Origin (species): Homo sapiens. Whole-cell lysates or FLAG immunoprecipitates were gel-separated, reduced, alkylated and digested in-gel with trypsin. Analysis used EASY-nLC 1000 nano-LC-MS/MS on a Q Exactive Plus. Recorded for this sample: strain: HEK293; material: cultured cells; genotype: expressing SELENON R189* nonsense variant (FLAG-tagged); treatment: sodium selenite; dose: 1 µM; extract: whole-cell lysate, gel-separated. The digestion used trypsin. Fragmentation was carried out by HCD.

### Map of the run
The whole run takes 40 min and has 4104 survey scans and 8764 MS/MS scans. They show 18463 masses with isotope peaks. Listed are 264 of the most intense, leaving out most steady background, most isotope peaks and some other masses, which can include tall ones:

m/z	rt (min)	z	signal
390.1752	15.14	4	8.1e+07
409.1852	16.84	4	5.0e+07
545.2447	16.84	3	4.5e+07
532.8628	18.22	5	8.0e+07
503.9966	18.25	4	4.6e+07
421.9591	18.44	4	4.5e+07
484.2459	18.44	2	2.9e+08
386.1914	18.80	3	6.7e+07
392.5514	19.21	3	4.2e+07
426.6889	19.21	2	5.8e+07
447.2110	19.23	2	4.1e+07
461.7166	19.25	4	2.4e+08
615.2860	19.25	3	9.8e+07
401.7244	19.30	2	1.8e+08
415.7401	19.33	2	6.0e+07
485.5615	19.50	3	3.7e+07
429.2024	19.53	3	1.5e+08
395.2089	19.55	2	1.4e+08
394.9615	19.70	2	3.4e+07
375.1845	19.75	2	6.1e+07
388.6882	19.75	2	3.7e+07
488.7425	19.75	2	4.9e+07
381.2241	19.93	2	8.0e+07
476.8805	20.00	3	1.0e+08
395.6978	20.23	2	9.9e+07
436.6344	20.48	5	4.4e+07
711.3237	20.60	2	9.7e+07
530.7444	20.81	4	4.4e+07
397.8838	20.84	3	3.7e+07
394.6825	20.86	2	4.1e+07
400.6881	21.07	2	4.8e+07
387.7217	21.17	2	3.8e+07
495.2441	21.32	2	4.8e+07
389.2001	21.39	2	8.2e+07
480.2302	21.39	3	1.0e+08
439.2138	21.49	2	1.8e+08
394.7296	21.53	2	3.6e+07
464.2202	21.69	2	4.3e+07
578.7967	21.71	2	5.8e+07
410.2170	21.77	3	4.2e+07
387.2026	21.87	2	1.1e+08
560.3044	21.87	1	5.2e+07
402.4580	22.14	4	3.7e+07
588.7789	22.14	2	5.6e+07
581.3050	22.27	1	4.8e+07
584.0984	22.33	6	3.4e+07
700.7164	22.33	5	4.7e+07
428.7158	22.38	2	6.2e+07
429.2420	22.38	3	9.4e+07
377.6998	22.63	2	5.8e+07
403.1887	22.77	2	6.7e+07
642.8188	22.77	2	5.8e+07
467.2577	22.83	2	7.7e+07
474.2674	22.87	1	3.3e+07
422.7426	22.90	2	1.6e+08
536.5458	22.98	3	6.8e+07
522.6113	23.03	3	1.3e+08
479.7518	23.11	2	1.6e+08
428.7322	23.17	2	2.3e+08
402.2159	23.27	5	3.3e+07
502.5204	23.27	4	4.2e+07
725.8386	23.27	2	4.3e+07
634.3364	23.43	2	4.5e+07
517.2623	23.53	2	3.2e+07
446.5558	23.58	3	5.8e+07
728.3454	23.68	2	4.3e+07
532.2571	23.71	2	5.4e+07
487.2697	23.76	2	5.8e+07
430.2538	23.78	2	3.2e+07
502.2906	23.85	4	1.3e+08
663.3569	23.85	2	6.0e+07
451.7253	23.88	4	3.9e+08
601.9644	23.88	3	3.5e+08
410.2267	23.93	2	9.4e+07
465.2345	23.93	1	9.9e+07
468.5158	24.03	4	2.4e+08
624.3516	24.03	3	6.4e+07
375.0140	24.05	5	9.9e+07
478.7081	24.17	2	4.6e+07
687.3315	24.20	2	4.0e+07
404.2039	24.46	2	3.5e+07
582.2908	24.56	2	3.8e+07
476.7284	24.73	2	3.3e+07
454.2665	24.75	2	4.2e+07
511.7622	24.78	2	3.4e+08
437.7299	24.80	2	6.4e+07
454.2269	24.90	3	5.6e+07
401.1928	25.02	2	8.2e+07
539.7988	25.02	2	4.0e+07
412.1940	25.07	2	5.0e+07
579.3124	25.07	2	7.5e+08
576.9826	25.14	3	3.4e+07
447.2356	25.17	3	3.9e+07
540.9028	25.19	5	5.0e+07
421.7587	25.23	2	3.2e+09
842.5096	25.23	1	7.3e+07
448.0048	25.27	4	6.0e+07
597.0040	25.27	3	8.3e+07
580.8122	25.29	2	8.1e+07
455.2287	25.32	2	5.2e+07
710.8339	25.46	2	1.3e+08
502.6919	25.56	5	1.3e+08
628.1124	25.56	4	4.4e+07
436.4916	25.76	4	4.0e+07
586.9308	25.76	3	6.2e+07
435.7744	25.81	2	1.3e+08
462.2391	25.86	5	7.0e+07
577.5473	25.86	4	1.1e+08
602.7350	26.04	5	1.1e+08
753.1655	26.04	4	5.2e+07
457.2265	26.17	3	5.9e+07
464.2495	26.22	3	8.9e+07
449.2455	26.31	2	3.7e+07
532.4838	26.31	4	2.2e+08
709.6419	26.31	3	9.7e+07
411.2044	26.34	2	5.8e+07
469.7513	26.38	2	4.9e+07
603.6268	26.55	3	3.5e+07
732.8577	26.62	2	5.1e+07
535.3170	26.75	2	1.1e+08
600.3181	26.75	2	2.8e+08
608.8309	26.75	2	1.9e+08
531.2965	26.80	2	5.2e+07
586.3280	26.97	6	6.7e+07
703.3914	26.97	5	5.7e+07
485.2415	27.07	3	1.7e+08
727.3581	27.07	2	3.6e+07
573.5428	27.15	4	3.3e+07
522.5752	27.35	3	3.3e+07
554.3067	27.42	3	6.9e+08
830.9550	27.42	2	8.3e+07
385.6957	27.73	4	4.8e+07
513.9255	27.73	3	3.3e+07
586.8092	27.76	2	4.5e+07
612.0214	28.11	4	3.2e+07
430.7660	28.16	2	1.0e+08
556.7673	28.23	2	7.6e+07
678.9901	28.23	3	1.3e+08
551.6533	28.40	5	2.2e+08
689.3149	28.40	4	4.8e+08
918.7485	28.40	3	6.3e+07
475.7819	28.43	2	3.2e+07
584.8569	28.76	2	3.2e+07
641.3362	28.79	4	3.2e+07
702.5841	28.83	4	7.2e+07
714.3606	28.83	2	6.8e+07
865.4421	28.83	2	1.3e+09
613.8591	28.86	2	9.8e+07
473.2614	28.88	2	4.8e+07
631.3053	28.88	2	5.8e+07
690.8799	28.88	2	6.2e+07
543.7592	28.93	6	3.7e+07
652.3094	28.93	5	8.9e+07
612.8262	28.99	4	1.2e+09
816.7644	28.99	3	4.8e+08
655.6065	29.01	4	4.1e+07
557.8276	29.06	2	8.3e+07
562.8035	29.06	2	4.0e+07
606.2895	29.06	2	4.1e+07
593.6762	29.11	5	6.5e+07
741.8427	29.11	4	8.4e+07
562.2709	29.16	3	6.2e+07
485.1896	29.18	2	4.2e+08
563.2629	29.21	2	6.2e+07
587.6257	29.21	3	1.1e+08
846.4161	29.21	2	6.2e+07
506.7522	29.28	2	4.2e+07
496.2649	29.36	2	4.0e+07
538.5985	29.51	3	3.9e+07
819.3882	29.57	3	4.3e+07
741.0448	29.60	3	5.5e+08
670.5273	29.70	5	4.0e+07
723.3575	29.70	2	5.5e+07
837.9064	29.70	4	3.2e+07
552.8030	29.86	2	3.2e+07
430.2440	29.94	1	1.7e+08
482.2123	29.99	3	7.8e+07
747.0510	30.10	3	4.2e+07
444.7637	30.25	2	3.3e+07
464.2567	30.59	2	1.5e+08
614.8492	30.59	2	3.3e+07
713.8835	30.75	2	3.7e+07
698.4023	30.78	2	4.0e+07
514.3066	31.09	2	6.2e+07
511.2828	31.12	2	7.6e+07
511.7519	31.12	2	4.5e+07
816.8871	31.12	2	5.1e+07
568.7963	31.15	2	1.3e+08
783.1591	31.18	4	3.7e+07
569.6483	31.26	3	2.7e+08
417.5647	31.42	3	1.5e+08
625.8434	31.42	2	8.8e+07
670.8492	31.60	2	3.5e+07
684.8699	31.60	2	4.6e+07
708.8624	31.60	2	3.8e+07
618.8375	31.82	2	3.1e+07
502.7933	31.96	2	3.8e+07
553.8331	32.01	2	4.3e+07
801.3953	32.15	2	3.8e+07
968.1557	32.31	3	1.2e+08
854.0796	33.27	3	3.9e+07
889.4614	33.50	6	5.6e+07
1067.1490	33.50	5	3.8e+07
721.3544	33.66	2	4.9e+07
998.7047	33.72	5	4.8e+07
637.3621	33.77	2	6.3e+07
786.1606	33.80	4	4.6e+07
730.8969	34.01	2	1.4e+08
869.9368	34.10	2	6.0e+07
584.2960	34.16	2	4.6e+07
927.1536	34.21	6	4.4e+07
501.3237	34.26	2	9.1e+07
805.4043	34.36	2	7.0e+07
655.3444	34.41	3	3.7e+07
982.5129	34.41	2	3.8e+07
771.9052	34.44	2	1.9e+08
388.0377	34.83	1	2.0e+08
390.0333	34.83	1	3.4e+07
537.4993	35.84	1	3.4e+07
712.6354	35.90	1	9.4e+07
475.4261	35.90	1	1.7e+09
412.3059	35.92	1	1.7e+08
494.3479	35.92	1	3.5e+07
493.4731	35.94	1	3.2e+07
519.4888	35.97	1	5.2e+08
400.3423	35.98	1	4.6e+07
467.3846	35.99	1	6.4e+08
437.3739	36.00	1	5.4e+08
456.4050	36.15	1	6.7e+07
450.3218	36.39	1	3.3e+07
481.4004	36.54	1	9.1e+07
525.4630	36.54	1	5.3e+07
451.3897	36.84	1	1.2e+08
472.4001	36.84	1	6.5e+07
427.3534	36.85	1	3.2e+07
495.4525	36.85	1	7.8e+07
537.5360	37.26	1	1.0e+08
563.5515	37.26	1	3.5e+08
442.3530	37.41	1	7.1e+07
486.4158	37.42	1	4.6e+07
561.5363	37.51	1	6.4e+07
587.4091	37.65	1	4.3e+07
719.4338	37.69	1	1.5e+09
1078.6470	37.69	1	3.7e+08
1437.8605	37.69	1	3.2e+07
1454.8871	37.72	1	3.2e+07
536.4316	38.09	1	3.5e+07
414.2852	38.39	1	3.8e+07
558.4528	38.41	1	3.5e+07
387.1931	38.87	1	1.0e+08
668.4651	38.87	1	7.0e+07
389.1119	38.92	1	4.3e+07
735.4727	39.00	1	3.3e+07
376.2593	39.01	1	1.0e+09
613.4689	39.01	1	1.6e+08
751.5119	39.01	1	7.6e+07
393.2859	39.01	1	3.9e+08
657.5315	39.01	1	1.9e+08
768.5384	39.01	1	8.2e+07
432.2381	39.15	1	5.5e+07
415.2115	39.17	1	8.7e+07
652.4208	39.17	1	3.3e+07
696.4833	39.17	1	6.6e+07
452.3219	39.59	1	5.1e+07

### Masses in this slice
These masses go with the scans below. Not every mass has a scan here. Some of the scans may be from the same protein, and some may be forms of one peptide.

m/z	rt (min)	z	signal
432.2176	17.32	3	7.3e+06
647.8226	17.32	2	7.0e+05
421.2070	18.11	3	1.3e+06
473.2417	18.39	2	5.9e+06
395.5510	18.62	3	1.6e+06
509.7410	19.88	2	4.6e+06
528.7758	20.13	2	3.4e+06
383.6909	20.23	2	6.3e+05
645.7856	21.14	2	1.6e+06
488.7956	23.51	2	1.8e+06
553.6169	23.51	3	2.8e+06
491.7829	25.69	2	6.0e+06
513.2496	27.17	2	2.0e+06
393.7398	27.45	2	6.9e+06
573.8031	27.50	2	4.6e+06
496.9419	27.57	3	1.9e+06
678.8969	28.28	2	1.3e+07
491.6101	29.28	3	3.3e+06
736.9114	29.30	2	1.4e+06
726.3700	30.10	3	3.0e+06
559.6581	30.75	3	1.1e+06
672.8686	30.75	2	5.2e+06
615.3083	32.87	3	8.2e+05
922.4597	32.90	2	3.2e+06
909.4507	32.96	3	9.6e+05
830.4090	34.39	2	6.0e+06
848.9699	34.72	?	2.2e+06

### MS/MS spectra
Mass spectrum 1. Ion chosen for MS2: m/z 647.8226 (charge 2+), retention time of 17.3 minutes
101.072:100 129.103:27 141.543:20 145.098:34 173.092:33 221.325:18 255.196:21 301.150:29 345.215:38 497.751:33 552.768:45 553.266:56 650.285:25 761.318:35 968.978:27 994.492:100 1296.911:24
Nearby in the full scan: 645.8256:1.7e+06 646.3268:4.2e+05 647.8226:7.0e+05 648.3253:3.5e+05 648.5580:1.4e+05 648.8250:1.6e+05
Proposed peptide: TAQPDHTQAPTK, probability 90%
Marked peaks: 101.072 imm(Q), 129.103 y(1)-H2O, 145.098 a(2), 173.092 b(2), 301.150 b(3), 345.215 y(3), 497.751 y(9)++, 552.768 y(10)-H2O++, 553.266 y(10)-NH3++, 650.285 b(6), 994.492 y(9)

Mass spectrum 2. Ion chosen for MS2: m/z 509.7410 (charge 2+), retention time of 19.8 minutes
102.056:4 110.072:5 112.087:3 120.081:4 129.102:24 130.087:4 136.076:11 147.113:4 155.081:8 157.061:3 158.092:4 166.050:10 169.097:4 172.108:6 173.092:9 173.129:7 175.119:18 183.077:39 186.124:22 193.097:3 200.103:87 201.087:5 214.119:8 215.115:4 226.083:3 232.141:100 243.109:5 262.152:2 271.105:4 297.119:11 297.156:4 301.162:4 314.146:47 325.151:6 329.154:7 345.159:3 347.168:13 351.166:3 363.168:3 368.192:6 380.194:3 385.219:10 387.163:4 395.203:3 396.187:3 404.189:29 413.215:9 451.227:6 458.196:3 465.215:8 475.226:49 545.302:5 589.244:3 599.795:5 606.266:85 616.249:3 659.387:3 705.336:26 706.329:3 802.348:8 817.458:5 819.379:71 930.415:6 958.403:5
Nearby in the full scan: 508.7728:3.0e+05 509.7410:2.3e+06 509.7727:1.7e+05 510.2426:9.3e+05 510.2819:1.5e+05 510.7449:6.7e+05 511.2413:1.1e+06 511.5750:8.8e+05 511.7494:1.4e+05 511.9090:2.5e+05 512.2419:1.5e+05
Proposed peptide: AQNVMAGN(deam)GR, probability 99%
Marked peaks: 112.087 imm(R-NH3), 158.092 y(1)-NH3, 172.108 a(2), 175.119 y(1), 183.077 b(2)-NH3, 186.124 int NV-CO, 200.103 b(2), 214.119 int NV, 215.115 y(2)-NH3, 232.141 y(2), 243.109 int QN, 297.119 b(3)-NH3, 314.146 b(3), 329.154 y(3)-H2O, 345.159 int NVM, 347.168 y(3), 385.219 a(4), 387.163 y(4)-NH3, 395.203 b(4)-H2O, 396.187 b(4)-NH3, 404.189 y(4), 413.215 b(4), 458.196 y(5)-NH3, 475.226 y(5), 589.244 y(6)-NH3, 606.266 y(6), 705.336 y(7), 802.348 y(8)-NH3, 819.379 y(8), 930.415 y(9)-NH3

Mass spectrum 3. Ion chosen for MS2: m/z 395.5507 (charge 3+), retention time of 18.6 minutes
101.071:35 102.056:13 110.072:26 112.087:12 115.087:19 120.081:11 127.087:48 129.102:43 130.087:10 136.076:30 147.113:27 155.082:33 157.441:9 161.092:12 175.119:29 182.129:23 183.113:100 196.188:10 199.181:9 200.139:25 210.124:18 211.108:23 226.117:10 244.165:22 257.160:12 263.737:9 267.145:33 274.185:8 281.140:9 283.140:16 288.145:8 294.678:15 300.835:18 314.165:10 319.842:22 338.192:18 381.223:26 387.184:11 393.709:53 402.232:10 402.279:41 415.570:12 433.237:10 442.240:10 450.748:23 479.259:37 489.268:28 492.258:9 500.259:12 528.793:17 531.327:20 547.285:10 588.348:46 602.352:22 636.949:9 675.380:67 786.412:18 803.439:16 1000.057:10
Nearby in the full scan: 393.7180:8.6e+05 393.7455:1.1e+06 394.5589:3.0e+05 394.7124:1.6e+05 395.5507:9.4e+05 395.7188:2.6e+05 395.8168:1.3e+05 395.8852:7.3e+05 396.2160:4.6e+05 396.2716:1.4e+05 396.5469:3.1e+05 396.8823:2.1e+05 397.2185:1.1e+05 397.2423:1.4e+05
Proposed peptide: QVGPQSGEVRK, probability 99%
Marked peaks: 101.071 a(1), 102.056 imm(E), 112.087 imm(R-NH3), 127.087 int GP-CO, 129.102 y(1)-H2O, 130.087 y(1)-NH3, 147.113 y(1), 155.082 int GP, 200.139 a(2), 210.124 b(2)-H2O, 211.108 b(2)-NH3, 226.117 int PQ, 257.160 a(3), 267.145 b(3)-H2O, 283.140 int GPQ, 294.678 y(5)++, 300.835 y(8)+++, 319.842 y(9)+++, 338.192 y(6)++, 393.709 y(7)-NH3++, 402.279 y(3), 442.240 y(8)-NH3++, 450.748 y(8)++, 479.259 y(9)++, 492.258 b(5)-H2O, 528.793 y(10)++, 531.327 y(4), 588.348 y(5), 675.380 y(6), 786.412 y(7)-NH3, 803.439 y(7)

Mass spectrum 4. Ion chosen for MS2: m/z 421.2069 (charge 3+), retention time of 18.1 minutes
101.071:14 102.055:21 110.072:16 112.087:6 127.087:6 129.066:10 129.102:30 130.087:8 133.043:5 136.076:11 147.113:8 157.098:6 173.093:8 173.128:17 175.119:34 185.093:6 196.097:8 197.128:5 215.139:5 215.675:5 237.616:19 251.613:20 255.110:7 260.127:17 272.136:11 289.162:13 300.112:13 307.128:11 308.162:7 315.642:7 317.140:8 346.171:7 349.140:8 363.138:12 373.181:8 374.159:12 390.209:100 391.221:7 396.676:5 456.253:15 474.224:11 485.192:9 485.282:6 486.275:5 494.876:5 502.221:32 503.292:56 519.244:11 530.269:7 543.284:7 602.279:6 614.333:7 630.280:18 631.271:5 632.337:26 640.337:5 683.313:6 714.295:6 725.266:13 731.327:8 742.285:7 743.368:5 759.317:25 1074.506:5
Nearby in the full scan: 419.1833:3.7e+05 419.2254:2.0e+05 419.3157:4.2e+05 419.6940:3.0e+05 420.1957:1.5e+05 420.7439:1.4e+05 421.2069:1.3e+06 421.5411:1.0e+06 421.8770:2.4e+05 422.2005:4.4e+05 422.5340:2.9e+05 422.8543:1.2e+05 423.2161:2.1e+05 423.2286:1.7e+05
Proposed peptide: C(cam)RGQQEITNR, probability 99%
Marked peaks: 101.071 imm(Q), 102.055 imm(E), 112.087 imm(R-NH3), 133.043 a(1), 175.119 y(1), 197.128 int IT-H2O, 215.139 int IT, 251.613 b(4)++, 272.136 y(2)-NH3, 289.162 y(2), 300.112 b(2)-NH3, 307.128 b(5)-NH3++, 308.162 y(5)-NH3++, 315.642 b(5)++, 317.140 b(2), 346.171 a(3), 373.181 y(3)-NH3, 374.159 b(3), 390.209 y(3), 474.224 a(4), 485.192 b(4)-NH3, 485.282 y(4)-H2O, 502.221 b(4), 503.292 y(4), 602.279 a(5), 614.333 y(5)-H2O, 630.280 b(5), 632.337 y(5), 731.327 a(6), 742.285 b(6)-NH3, 743.368 y(6)-NH3, 759.317 b(6)

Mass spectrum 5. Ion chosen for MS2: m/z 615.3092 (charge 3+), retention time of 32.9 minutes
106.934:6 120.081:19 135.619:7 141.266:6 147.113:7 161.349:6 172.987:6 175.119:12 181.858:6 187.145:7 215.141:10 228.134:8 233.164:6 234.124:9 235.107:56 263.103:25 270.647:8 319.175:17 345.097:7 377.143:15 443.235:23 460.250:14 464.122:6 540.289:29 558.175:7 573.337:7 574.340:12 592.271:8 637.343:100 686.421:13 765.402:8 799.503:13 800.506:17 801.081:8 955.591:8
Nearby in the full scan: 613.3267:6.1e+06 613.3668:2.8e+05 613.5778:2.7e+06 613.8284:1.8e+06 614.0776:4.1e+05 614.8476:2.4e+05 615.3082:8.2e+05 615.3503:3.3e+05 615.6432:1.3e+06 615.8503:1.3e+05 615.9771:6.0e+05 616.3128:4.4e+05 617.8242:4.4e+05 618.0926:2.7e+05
Proposed peptide: DFNFLTLNNQPPPGNR, probability 90%
Marked peaks: 120.081 imm(F), 175.119 y(1), 187.145 int LT-CO, 215.141 int LT, 228.134 int LN, 235.107 a(2), 263.103 b(2), 270.647 y(5)++, 319.175 y(6)++, 377.143 b(3), 443.235 y(4), 540.289 y(5), 637.343 y(6), 765.402 y(7)

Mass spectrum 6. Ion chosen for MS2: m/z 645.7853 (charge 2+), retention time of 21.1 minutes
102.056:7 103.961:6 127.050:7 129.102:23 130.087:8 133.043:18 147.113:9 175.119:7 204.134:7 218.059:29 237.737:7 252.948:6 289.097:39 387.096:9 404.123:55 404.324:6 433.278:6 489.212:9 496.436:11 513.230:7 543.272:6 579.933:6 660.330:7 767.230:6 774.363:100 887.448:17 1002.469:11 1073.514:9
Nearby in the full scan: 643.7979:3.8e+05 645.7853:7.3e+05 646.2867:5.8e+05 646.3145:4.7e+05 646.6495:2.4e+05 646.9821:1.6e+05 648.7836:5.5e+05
Proposed peptide: C(cam)GADIPSQEADK, probability 90%
Marked peaks: 102.056 imm(E), 129.102 y(1)-H2O, 130.087 y(1)-NH3, 133.043 a(1), 147.113 y(1), 218.059 b(2), 289.097 b(3), 404.123 b(4), 513.230 int PSQEA, 774.363 y(7), 887.448 y(8), 1002.469 y(9), 1073.514 y(10)

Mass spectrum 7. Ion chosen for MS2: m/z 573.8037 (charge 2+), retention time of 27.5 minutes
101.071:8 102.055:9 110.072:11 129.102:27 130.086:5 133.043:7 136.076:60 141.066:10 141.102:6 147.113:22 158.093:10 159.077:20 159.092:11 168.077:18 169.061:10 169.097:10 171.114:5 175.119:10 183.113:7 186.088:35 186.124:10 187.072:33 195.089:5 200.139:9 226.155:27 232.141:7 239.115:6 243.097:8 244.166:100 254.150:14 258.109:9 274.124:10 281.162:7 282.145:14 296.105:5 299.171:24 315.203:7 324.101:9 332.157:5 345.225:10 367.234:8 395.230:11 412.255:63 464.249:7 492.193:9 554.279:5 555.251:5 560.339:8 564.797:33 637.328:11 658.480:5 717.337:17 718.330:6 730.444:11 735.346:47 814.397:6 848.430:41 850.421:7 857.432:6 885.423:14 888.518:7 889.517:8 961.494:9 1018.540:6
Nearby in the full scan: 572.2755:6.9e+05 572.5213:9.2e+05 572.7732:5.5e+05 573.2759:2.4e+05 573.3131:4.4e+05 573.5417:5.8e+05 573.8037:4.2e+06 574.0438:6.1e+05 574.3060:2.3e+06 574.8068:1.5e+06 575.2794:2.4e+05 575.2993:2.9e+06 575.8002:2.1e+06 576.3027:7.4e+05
Proposed peptide: QGILC(cam)YPAPK, probability 99%
Marked peaks: 101.071 a(1), 129.102 y(1)-H2O, 130.086 y(1)-NH3, 133.043 imm(C(cam)), 136.076 imm(Y), 141.102 int PA-CO, 147.113 y(1), 158.093 a(2), 168.077 b(2)-H2O, 169.061 b(2)-NH3, 169.097 int PA, 171.114 int GI, 186.088 b(2), 226.155 y(2)-H2O, 244.166 y(2), 274.124 int LC(cam), 281.162 b(3)-H2O, 282.145 b(3)-NH3, 296.105 int C(cam)Y-CO, 299.171 b(3), 315.203 y(3), 324.101 int C(cam)Y, 395.230 b(4)-NH3, 412.255 b(4), 492.193 int C(cam)YPA, 554.279 b(5)-H2O, 564.797 p-H2O++, 717.337 b(6)-H2O, 718.330 b(6)-NH3, 735.346 b(6), 814.397 b(7)-H2O, 848.430 y(7), 885.423 b(8)-H2O, 1018.540 y(9)

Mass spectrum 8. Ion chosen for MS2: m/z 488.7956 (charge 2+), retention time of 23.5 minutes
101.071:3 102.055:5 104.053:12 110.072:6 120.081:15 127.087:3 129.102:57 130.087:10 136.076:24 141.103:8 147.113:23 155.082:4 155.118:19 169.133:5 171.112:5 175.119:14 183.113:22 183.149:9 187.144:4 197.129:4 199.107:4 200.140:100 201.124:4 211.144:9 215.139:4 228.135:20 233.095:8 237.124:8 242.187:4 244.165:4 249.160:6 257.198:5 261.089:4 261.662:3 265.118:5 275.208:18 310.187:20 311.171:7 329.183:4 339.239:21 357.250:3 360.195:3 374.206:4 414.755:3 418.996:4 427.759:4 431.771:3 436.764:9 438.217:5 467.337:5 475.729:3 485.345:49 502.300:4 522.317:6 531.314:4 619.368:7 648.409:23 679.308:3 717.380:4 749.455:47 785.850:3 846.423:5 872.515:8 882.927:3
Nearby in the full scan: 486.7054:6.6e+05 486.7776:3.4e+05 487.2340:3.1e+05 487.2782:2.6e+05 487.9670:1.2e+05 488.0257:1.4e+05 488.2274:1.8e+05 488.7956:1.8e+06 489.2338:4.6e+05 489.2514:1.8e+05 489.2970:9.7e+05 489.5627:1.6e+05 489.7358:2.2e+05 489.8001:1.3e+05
Proposed peptide: NLTYPLKK, probability 99%
Marked peaks: 129.102 y(1)-H2O, 130.087 y(1)-NH3, 136.076 imm(Y), 147.113 y(1), 183.149 int PL-CO, 187.144 int LT-CO, 197.129 int LT-H2O, 200.140 a(2), 211.144 int PL, 215.139 int LT, 228.135 b(2), 237.124 int TY-CO, 242.187 int LK, 257.198 y(2)-H2O, 265.118 int TY, 275.208 y(2), 311.171 b(3)-H2O, 329.183 b(3), 339.239 int PLK, 374.206 int YPL, 431.771 y(7)++, 467.337 y(4)-H2O, 485.345 y(4), 502.300 int YPLK, 648.409 y(5), 749.455 y(6)

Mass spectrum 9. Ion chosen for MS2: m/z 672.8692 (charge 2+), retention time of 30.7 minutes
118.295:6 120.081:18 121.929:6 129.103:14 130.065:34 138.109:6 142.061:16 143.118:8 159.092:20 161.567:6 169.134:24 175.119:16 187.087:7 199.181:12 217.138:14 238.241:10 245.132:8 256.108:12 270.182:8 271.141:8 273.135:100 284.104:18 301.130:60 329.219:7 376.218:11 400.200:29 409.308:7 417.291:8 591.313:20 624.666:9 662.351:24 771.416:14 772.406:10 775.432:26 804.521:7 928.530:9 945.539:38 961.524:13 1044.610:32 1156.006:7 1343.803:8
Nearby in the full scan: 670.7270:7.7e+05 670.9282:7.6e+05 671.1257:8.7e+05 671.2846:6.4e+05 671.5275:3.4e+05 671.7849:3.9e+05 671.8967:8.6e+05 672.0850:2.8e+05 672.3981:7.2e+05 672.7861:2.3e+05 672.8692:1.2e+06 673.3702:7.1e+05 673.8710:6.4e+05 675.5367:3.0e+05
Proposed peptide: NWVGILATNTQK, probability 99%
Marked peaks: 129.103 y(1)-H2O, 159.092 imm(W), 270.182 int VGI, 273.135 a(2), 284.104 b(2)-NH3, 301.130 b(2), 376.218 y(3), 400.200 b(3), 591.313 y(5), 662.351 y(6), 775.432 y(7), 945.539 y(9), 1044.610 y(10)

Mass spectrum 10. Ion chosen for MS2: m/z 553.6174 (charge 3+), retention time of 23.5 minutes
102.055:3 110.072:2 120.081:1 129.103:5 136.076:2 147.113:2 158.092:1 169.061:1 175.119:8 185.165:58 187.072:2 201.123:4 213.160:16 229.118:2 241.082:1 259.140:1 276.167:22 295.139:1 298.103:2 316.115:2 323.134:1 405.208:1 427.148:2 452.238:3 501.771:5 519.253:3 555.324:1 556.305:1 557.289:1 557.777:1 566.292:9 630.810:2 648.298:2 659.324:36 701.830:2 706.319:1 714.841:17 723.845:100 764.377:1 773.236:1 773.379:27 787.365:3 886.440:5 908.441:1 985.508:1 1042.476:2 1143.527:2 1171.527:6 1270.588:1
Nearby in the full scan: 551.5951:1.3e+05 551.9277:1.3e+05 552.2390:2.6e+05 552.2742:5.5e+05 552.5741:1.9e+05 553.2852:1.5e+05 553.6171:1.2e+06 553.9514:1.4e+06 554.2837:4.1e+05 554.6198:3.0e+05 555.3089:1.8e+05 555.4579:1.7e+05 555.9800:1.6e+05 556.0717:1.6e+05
Proposed peptide: LVEGEEVVRENETR, probability 99%
Marked peaks: 102.055 imm(E), 158.092 y(1)-NH3, 169.061 int EG-H2O, 175.119 y(1), 185.165 a(2), 187.072 int EG, 201.123 int VE-CO, 213.160 b(2), 229.118 int VE, 259.140 y(2)-NH3, 276.167 y(2), 298.103 int EGE-H2O, 316.115 int EGE, 405.208 y(3), 452.238 y(7)++, 501.771 y(8)++, 519.253 y(4), 557.289 y(9)-H2O++, 557.777 y(9)-NH3++, 566.292 y(9)++, 630.810 y(10)++, 648.298 y(5), 659.324 y(11)++, 714.841 y(12)-H2O++, 723.845 y(12)++, 764.377 y(13)-H2O++, 773.379 y(13)++, 787.365 y(6)-NH3, 886.440 y(7)-NH3, 985.508 y(8)-NH3

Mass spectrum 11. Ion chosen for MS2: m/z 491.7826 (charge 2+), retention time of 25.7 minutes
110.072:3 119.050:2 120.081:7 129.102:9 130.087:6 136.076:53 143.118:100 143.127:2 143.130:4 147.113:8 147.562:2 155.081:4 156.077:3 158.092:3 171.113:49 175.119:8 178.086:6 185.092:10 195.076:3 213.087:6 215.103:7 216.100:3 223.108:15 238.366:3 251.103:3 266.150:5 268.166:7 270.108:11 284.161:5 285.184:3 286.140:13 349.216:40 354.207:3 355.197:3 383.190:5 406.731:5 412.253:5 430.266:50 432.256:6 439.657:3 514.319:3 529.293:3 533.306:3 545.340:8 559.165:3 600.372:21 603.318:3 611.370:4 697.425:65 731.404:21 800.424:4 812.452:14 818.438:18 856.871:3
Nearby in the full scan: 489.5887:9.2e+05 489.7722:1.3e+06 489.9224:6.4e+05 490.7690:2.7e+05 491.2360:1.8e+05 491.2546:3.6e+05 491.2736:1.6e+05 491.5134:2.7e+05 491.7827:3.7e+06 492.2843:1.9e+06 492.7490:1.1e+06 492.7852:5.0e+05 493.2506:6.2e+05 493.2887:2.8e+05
Proposed peptide: AVDPGLPSVK, probability 99%
Marked peaks: 129.102 y(1)-H2O, 130.087 y(1)-NH3, 143.118 a(2), 147.113 y(1), 155.081 int PG, 171.113 b(2), 185.092 int PS, 213.087 int DP, 215.103 int VD, 266.150 int PSV-H2O, 268.166 int PGL, 270.108 int DPG, 284.161 int PSV, 286.140 b(3), 349.216 y(7)++, 355.197 a(4), 383.190 b(4), 406.731 y(8)++, 412.253 y(4)-H2O, 430.266 y(4), 600.372 y(6), 697.425 y(7), 812.452 y(8), 818.438 b(9)-H2O

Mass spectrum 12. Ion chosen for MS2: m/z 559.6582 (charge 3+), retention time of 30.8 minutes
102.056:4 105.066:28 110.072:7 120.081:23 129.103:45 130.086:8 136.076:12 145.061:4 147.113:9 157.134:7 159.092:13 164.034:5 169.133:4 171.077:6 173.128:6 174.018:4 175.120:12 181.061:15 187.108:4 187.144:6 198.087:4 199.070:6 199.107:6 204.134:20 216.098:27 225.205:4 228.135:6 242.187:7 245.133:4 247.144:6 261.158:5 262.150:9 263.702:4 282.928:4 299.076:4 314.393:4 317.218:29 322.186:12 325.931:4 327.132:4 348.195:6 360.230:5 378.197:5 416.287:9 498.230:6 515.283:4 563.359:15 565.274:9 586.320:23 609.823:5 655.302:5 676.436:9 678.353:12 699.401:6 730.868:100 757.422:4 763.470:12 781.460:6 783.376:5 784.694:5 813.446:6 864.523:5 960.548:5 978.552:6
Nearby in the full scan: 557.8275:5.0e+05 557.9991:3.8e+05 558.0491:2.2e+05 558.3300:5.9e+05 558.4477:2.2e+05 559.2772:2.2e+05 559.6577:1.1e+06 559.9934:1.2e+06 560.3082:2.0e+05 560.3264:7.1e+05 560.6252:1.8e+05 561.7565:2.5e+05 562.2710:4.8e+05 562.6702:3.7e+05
Proposed peptide: LKESGAINTSLFVLGK, probability 99%
Marked peaks: 102.056 imm(E), 120.081 imm(F), 129.103 y(1)-H2O, 130.086 y(1)-NH3, 147.113 y(1), 187.108 y(2)-NH3, 198.087 int SGA-H2O, 204.134 y(2), 216.098 int SGA, 242.187 b(2), 317.218 y(3), 360.230 int LFV, 416.287 y(4), 515.283 b(5), 563.359 y(5), 586.320 b(6), 676.436 y(6), 699.401 b(7), 757.422 b(15)-NH3++, 763.470 y(7), 813.446 b(8), 864.523 y(8), 960.548 y(9)-H2O

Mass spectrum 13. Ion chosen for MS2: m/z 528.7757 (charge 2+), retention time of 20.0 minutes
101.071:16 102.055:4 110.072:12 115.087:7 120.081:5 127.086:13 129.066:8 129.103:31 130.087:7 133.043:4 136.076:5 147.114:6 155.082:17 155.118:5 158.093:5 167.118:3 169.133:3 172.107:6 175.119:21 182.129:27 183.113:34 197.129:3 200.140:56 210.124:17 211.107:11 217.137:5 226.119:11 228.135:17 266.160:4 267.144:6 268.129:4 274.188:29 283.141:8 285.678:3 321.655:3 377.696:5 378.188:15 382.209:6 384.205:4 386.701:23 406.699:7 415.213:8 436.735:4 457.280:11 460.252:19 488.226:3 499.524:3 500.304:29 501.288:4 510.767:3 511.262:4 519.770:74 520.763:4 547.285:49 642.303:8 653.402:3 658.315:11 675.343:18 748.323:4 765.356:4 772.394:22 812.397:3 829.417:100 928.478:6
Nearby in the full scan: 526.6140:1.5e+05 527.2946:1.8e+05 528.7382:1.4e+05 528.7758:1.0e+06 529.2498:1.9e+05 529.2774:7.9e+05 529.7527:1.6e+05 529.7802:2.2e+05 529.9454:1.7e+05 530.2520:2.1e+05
Relative to scan 3, the neutral mass is about 128.09 Da lighter. Shifted by that mass, divided by the ion's charge: scan 3's y(3) to 274.188 (y(2) here), y(5) to 460.252 (y(4) here), y(6) to 547.285 (y(5) here), y(7) to 675.343 (y(6) here), y(8)++ to 386.701 (y(7)++ here).
Proposed peptide: QVGPQSGEVR, probability 99%
Marked peaks: 101.071 a(1), 102.055 imm(E), 127.086 int GP-CO, 155.082 int GP, 158.093 y(1)-NH3, 175.119 y(1), 200.140 a(2), 210.124 b(2)-H2O, 211.107 b(2)-NH3, 226.119 int PQ, 228.135 b(2), 267.144 b(3)-H2O, 268.129 b(3)-NH3, 274.188 y(2), 283.141 int GPQ, 377.696 y(7)-H2O++, 378.188 y(7)-NH3++, 382.209 b(4), 386.701 y(7)++, 406.699 y(8)-NH3++, 415.213 y(8)++, 460.252 y(4), 519.770 p-H2O++, 547.285 y(5), 658.315 y(6)-NH3, 675.343 y(6), 765.356 b(8)-H2O, 772.394 y(7), 812.397 y(8)-NH3, 829.417 y(8), 928.478 y(9)

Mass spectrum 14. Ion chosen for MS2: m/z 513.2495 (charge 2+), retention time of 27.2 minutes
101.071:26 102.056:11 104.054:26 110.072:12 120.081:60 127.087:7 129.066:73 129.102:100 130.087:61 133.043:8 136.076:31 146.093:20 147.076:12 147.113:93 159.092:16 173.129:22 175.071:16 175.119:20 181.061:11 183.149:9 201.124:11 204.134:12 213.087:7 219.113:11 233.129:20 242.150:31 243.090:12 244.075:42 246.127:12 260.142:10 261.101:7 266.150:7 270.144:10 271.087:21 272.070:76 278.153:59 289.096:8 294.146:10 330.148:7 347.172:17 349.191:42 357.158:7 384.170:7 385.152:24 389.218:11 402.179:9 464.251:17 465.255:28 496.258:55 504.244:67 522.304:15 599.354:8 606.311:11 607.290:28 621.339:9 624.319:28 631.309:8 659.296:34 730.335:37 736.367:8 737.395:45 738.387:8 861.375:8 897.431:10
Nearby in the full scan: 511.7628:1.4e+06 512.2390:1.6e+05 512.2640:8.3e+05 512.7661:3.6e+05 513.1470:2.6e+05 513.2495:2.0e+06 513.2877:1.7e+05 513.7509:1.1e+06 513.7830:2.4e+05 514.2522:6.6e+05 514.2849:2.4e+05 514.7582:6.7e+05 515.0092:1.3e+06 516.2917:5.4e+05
Proposed peptide: QC(cam)LQFAMK, probability 99%
Marked peaks: 101.071 a(1), 104.054 imm(M), 120.081 imm(F), 129.102 y(1)-H2O, 130.087 y(1)-NH3, 133.043 imm(C(cam)), 147.113 y(1), 219.113 int FA, 242.150 int LQ, 260.142 y(2)-H2O, 261.101 a(2), 271.087 b(2)-H2O, 272.070 b(2)-NH3, 278.153 y(2), 289.096 b(2), 347.172 int QFA, 349.191 y(3), 384.170 b(3)-H2O, 385.152 b(3)-NH3, 389.218 int LQF, 402.179 b(3), 496.258 y(4), 504.244 p-H2O++, 607.290 y(5)-NH3, 624.319 y(5), 659.296 b(5)-H2O, 730.335 b(6)-H2O, 737.395 y(6), 861.375 b(7)-H2O, 897.431 y(7)

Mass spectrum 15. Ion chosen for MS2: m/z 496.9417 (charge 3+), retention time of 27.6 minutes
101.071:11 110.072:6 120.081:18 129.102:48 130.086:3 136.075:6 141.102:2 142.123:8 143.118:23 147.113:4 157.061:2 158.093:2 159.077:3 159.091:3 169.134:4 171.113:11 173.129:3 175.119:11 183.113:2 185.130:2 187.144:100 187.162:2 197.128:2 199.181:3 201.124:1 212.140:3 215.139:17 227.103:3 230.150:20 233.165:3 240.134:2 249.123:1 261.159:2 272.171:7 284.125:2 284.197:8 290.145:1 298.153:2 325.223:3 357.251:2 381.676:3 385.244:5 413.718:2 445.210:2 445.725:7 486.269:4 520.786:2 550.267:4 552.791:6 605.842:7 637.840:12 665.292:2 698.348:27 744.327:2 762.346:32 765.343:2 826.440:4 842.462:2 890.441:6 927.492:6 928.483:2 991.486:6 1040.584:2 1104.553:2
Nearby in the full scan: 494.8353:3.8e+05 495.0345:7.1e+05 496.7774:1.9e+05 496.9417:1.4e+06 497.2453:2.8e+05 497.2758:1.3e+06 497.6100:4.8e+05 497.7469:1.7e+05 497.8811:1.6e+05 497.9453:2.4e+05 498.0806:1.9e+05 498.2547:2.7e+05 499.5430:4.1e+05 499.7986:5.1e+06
Proposed peptide: TIGILTKPDLM(ox)DR, probability 99%
Marked peaks: 143.118 int IG-CO, 158.093 y(1)-NH3, 171.113 int IG, 175.119 y(1), 187.144 a(2), 197.128 b(2)-H2O, 212.140 int TK-H2O, 215.139 b(2), 230.150 int TK, 284.197 int IGI, 290.145 y(2), 357.251 a(4), 381.676 y(6)++, 385.244 b(4), 445.725 y(7)++, 486.269 y(4)-CH4SO, 550.267 y(4), 552.791 y(9)++, 605.842 y(11)-CH4SO++, 637.840 y(11)++, 665.292 y(5), 698.348 y(6)-CH4SO, 762.346 y(6), 826.440 y(7)-CH4SO, 890.441 y(7), 927.492 y(8)-CH4SO, 991.486 y(8)

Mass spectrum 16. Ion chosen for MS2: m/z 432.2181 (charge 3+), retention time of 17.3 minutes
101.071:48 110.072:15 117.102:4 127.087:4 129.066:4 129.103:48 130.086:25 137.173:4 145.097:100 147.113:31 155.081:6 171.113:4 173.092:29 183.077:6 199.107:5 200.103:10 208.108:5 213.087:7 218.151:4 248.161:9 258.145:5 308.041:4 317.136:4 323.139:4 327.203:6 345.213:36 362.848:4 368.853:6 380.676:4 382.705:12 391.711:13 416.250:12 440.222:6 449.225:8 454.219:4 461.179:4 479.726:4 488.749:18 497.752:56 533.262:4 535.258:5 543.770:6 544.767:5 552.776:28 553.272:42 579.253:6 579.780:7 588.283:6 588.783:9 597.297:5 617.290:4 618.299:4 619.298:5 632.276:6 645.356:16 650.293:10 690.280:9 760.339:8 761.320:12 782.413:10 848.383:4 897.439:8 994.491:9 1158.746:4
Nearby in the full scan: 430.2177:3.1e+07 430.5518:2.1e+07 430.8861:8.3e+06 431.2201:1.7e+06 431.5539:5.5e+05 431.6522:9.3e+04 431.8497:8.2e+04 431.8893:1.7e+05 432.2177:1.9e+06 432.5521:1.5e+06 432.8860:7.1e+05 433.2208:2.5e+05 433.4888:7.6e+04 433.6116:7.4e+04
Same neutral mass as scan 1, at another charge and at about the same time. Shared peaks include that scan's b(2), b(6), y(3), y(9) and y(9)++.
Proposed peptide: TAQPDHTQAPTK, probability 99%
Marked peaks: 101.071 imm(Q), 110.072 imm(H), 129.103 y(1)-H2O, 130.086 y(1)-NH3, 145.097 a(2), 147.113 y(1), 155.081 b(2)-H2O, 171.113 int PT-CO, 173.092 b(2), 199.107 int PT, 200.103 int AQ, 213.087 int PD, 248.161 y(2), 317.136 b(6)-NH3++, 327.203 y(3)-H2O, 345.213 y(3), 382.705 y(7)-H2O++, 391.711 y(7)++, 416.250 y(4), 440.222 y(8)-H2O++, 449.225 y(8)++, 488.749 y(9)-H2O++, 497.752 y(9)++, 552.776 y(10)-H2O++, 553.272 y(10)-NH3++, 579.253 int PDHTQ, 588.783 y(11)-NH3++, 597.297 y(11)++, 632.276 b(6)-H2O, 645.356 y(6), 650.293 b(6), 782.413 y(7), 897.439 y(8), 994.491 y(9)

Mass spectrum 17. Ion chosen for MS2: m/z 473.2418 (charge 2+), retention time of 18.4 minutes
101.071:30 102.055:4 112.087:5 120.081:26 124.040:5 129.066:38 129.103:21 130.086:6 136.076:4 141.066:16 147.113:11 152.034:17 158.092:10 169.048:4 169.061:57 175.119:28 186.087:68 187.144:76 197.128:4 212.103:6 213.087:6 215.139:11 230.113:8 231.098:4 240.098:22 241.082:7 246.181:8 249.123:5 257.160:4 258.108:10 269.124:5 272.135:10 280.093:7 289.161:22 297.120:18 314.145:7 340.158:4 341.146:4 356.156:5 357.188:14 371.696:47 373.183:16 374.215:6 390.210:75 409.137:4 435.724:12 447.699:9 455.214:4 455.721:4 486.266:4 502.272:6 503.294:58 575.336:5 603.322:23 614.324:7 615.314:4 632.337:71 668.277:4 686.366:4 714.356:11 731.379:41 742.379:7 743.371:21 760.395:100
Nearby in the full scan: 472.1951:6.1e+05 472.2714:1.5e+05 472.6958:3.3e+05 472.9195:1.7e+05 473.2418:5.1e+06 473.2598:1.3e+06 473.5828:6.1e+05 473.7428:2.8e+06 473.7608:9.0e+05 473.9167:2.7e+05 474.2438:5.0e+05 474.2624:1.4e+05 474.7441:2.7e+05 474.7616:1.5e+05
Relative to scan 4, this peptide measures about 316.13 Da lighter. Recurring here: that scan's y(1), y(2), y(3), y(4) and y(5). Shifted by that mass: scan 4's b(4) to 186.087 (b(2) here), b(5) to 314.145 (b(3) here).
Proposed peptide: GQQEITNR, probability 99%
Marked peaks: 101.071 imm(Q), 102.055 imm(E), 112.087 imm(R-NH3), 158.092 a(2), 169.061 b(2)-NH3, 175.119 y(1), 186.087 b(2), 187.144 int IT-CO, 197.128 int IT-H2O, 215.139 int IT, 230.113 int QE-CO, 240.098 int QE-H2O, 258.108 int QE, 272.135 y(2)-NH3, 289.161 y(2), 297.120 b(3)-NH3, 314.145 b(3), 371.696 y(6)-H2O++, 373.183 y(3)-NH3, 390.210 y(3), 435.724 y(7)-H2O++, 486.266 y(4)-NH3, 503.294 y(4), 614.324 y(5)-H2O, 615.314 y(5)-NH3, 632.337 y(5), 742.379 y(6)-H2O, 743.371 y(6)-NH3, 760.395 y(6)

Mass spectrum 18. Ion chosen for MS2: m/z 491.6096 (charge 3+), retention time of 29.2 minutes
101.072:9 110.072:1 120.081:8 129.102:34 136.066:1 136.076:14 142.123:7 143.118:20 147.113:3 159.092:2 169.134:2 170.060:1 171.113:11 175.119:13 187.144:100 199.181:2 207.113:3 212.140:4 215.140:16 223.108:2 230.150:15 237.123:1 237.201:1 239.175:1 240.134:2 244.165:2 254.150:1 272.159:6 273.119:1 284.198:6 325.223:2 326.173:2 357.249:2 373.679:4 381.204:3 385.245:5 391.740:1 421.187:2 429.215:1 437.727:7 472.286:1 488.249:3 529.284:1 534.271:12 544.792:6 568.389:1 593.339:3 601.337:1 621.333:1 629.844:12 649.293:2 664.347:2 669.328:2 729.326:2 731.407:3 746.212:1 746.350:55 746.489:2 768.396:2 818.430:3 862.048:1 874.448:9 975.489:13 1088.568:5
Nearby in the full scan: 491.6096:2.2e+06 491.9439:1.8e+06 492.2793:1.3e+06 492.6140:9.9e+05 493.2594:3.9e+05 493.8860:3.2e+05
Compared with scan 15, the neutral mass is about 16.00 Da lighter. Recurring here: scan 15's b(2), b(4) and y(1). Moved by the same mass, divided by the ion's charge: that scan's y(4) to 534.271, y(5) to 649.293, y(6) to 746.350, y(6)++ to 373.679, y(7) to 874.448.
Proposed peptide: TIGILTKPDLMDR, probability 99%
Marked peaks: 143.118 int IG-CO, 171.113 int IG, 175.119 y(1), 187.144 a(2), 212.140 int TK-H2O, 215.140 b(2), 230.150 int TK, 244.165 a(3), 254.150 b(3)-H2O, 272.159 b(3), 273.119 y(2)-NH3, 284.198 int IGI, 326.173 int PDL, 357.249 a(4), 373.679 y(6)++, 385.245 b(4), 421.187 y(3), 429.215 y(7)-NH3++, 437.727 y(7)++, 488.249 y(8)++, 534.271 y(4), 544.792 y(9)++, 601.337 y(10)++, 621.333 y(11)-NH3++, 629.844 y(11)++, 649.293 y(5), 729.326 y(6)-NH3, 746.350 y(6), 874.448 y(7), 975.489 y(8), 1088.568 y(9)

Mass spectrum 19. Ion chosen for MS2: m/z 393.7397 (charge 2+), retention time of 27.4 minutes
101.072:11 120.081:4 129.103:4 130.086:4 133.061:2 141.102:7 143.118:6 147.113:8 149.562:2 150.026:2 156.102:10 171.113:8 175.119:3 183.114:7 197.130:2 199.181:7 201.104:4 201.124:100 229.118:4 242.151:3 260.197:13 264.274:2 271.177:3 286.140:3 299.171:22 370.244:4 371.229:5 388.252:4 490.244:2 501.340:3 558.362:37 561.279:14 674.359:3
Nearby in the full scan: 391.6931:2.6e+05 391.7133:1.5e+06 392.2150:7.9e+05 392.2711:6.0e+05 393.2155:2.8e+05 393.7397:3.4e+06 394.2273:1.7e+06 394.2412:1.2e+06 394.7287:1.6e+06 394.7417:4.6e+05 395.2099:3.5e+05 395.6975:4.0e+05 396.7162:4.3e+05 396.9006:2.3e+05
Proposed peptide: DIGLQIK, probability 99%
Marked peaks: 101.072 imm(Q), 129.103 y(1)-H2O, 130.086 y(1)-NH3, 143.118 int IG-CO, 147.113 y(1), 171.113 int IG, 201.124 a(2), 229.118 b(2), 242.151 int LQ, 260.197 y(2), 286.140 b(3), 299.171 int GLQ, 370.244 y(3)-H2O, 371.229 y(3)-NH3, 388.252 y(3), 501.340 y(4), 558.362 y(5)

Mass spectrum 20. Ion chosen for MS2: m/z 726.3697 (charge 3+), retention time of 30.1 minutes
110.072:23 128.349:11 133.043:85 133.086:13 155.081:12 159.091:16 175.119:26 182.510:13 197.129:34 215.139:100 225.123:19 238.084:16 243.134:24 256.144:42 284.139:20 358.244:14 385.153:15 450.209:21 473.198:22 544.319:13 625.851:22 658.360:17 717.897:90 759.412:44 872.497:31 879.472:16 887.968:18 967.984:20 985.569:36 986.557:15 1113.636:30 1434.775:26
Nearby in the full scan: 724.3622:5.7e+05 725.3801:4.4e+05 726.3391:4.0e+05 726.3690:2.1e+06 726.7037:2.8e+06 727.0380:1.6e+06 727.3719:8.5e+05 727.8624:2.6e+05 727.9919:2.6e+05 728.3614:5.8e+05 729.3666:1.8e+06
Proposed peptide: ELC(cam)GPWPSHQLLTNQLQR, probability 99%
Marked peaks: 110.072 imm(H), 133.043 imm(C(cam)), 155.081 int GP, 159.091 imm(W), 175.119 y(1), 215.139 a(2), 225.123 b(2)-H2O, 243.134 b(2), 256.144 int PW-CO, 284.139 int PW, 385.153 b(3)-H2O, 450.209 int PSHQ, 544.319 y(4), 625.851 y(10)++, 658.360 y(5), 717.897 y(12)++, 759.412 y(6), 872.497 y(7), 879.472 y(15)-NH3++, 887.968 y(15)++, 967.984 y(16)++, 985.569 y(8), 1113.636 y(9), 1434.775 y(12)

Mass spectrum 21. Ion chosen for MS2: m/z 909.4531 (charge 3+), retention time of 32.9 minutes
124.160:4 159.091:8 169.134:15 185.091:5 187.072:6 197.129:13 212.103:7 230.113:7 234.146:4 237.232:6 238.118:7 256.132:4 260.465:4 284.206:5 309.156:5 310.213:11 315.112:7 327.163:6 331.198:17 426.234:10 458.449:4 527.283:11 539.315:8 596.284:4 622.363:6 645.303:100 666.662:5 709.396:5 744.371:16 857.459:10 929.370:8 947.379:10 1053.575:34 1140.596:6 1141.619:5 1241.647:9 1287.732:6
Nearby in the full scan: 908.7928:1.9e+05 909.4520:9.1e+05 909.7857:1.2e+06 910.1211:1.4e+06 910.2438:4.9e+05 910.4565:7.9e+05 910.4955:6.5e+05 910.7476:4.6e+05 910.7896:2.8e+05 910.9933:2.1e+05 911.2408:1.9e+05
Proposed peptide: ADTQDEWTPGTAVLTSPVLVPGC(cam)PSK, probability 90%
Marked peaks: 159.091 imm(W), 169.134 int PV-CO, 185.091 int SP, 187.072 b(2), 197.129 int PV, 212.103 int TQ-H2O, 230.113 int TQ, 234.146 y(2), 238.118 int TPG-H2O, 256.132 int TPG, 310.213 int PVL, 315.112 int PGC(cam), 331.198 y(3), 426.234 int PGTAV, 527.283 y(10)++, 539.315 int PGTAVL, 645.303 y(6), 744.371 y(7), 857.459 y(8), 929.370 b(8)-H2O, 947.379 b(8), 1053.575 y(10), 1140.596 y(11), 1241.647 y(12)

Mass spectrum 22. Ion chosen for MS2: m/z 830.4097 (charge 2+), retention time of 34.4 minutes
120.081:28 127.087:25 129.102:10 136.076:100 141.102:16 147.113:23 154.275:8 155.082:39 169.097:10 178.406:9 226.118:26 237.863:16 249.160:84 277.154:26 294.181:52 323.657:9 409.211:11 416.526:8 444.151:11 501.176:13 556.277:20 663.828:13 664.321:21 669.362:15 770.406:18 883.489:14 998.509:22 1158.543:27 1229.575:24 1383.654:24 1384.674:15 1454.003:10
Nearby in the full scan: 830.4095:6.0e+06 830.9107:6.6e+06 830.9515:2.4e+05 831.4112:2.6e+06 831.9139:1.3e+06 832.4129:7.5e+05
Proposed peptide: YLGPAC(cam)DLTLFDFK, probability 99%
Marked peaks: 120.081 imm(F), 127.087 int GP-CO, 129.102 y(1)-H2O, 136.076 imm(Y), 141.102 int PA-CO, 147.113 y(1), 155.082 int GP, 169.097 int PA, 226.118 int GPA, 249.160 a(2), 277.154 b(2), 294.181 y(2), 409.211 y(3), 444.151 int PAC(cam)D, 556.277 y(4), 663.828 y(11)++, 669.362 y(5), 770.406 y(6), 883.489 y(7), 998.509 y(8), 1158.543 y(9), 1229.575 y(10), 1383.654 y(12)

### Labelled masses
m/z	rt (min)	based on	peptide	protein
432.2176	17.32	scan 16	TAQPDHTQAPTK	MBD1
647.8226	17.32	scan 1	TAQPDHTQAPTK	MBD1
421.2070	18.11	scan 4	C(cam)RGQQEITNR	MX2
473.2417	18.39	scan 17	GQQEITNR	MX2
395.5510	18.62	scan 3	QVGPQSGEVRK	MBD1
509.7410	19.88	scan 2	AQNVMAGN(deam)GR	MX2
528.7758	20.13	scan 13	QVGPQSGEVR	MBD1
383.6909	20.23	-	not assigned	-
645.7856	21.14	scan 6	C(cam)GADIPSQEADK	MX2
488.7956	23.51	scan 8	NLTYPLKK	MX2
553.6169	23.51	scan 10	LVEGEEVVRENETR	MX2
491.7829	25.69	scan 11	AVDPGLPSVK	MBD1
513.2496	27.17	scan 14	QC(cam)LQFAMK	MBD1
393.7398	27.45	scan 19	DIGLQIK	MX2
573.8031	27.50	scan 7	QGILC(cam)YPAPK	MBD1
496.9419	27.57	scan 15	TIGILTKPDLM(ox)DR	MX2
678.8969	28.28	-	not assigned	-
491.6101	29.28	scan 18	TIGILTKPDLMDR	MX2
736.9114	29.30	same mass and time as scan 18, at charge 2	TIGILTKPDLMDR	MX2
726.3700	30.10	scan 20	ELC(cam)GPWPSHQLLTNQLQR	THOC5
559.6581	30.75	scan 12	LKESGAINTSLFVLGK	KIF22
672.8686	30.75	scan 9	NWVGILATNTQK	MX2
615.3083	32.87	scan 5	DFNFLTLNNQPPPGNR	MX2
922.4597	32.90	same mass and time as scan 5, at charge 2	DFNFLTLNNQPPPGNR	MX2
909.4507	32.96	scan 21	ADTQDEWTPGTAVLTSPVLVPGC(cam)PSK	MBD1
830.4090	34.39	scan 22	YLGPAC(cam)DLTLFDFK	MBD1
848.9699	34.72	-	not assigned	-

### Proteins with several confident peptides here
- Scans 1, 3, 7, 11, 13, 14, 16, 21 and 22: 8 peptides of Methyl-CpG-binding domain protein 1 (MBD1, Q9UIS9). These scans cover residues 52-75, 99-109, 376-383, 429-440 and 503-538 of its 605 residues.
- Scans 2, 4, 5, 6, 8, 9, 10, 15, 17, 18 and 19: 10 peptides of Interferon-induced GTP-binding protein Mx2 (MX2, P20592). These scans cover residues 62-77, 193-202, 240-246, 289-301, 313-320, 327-336, 407-418, 436-449 and 460-471 of its 715 residues.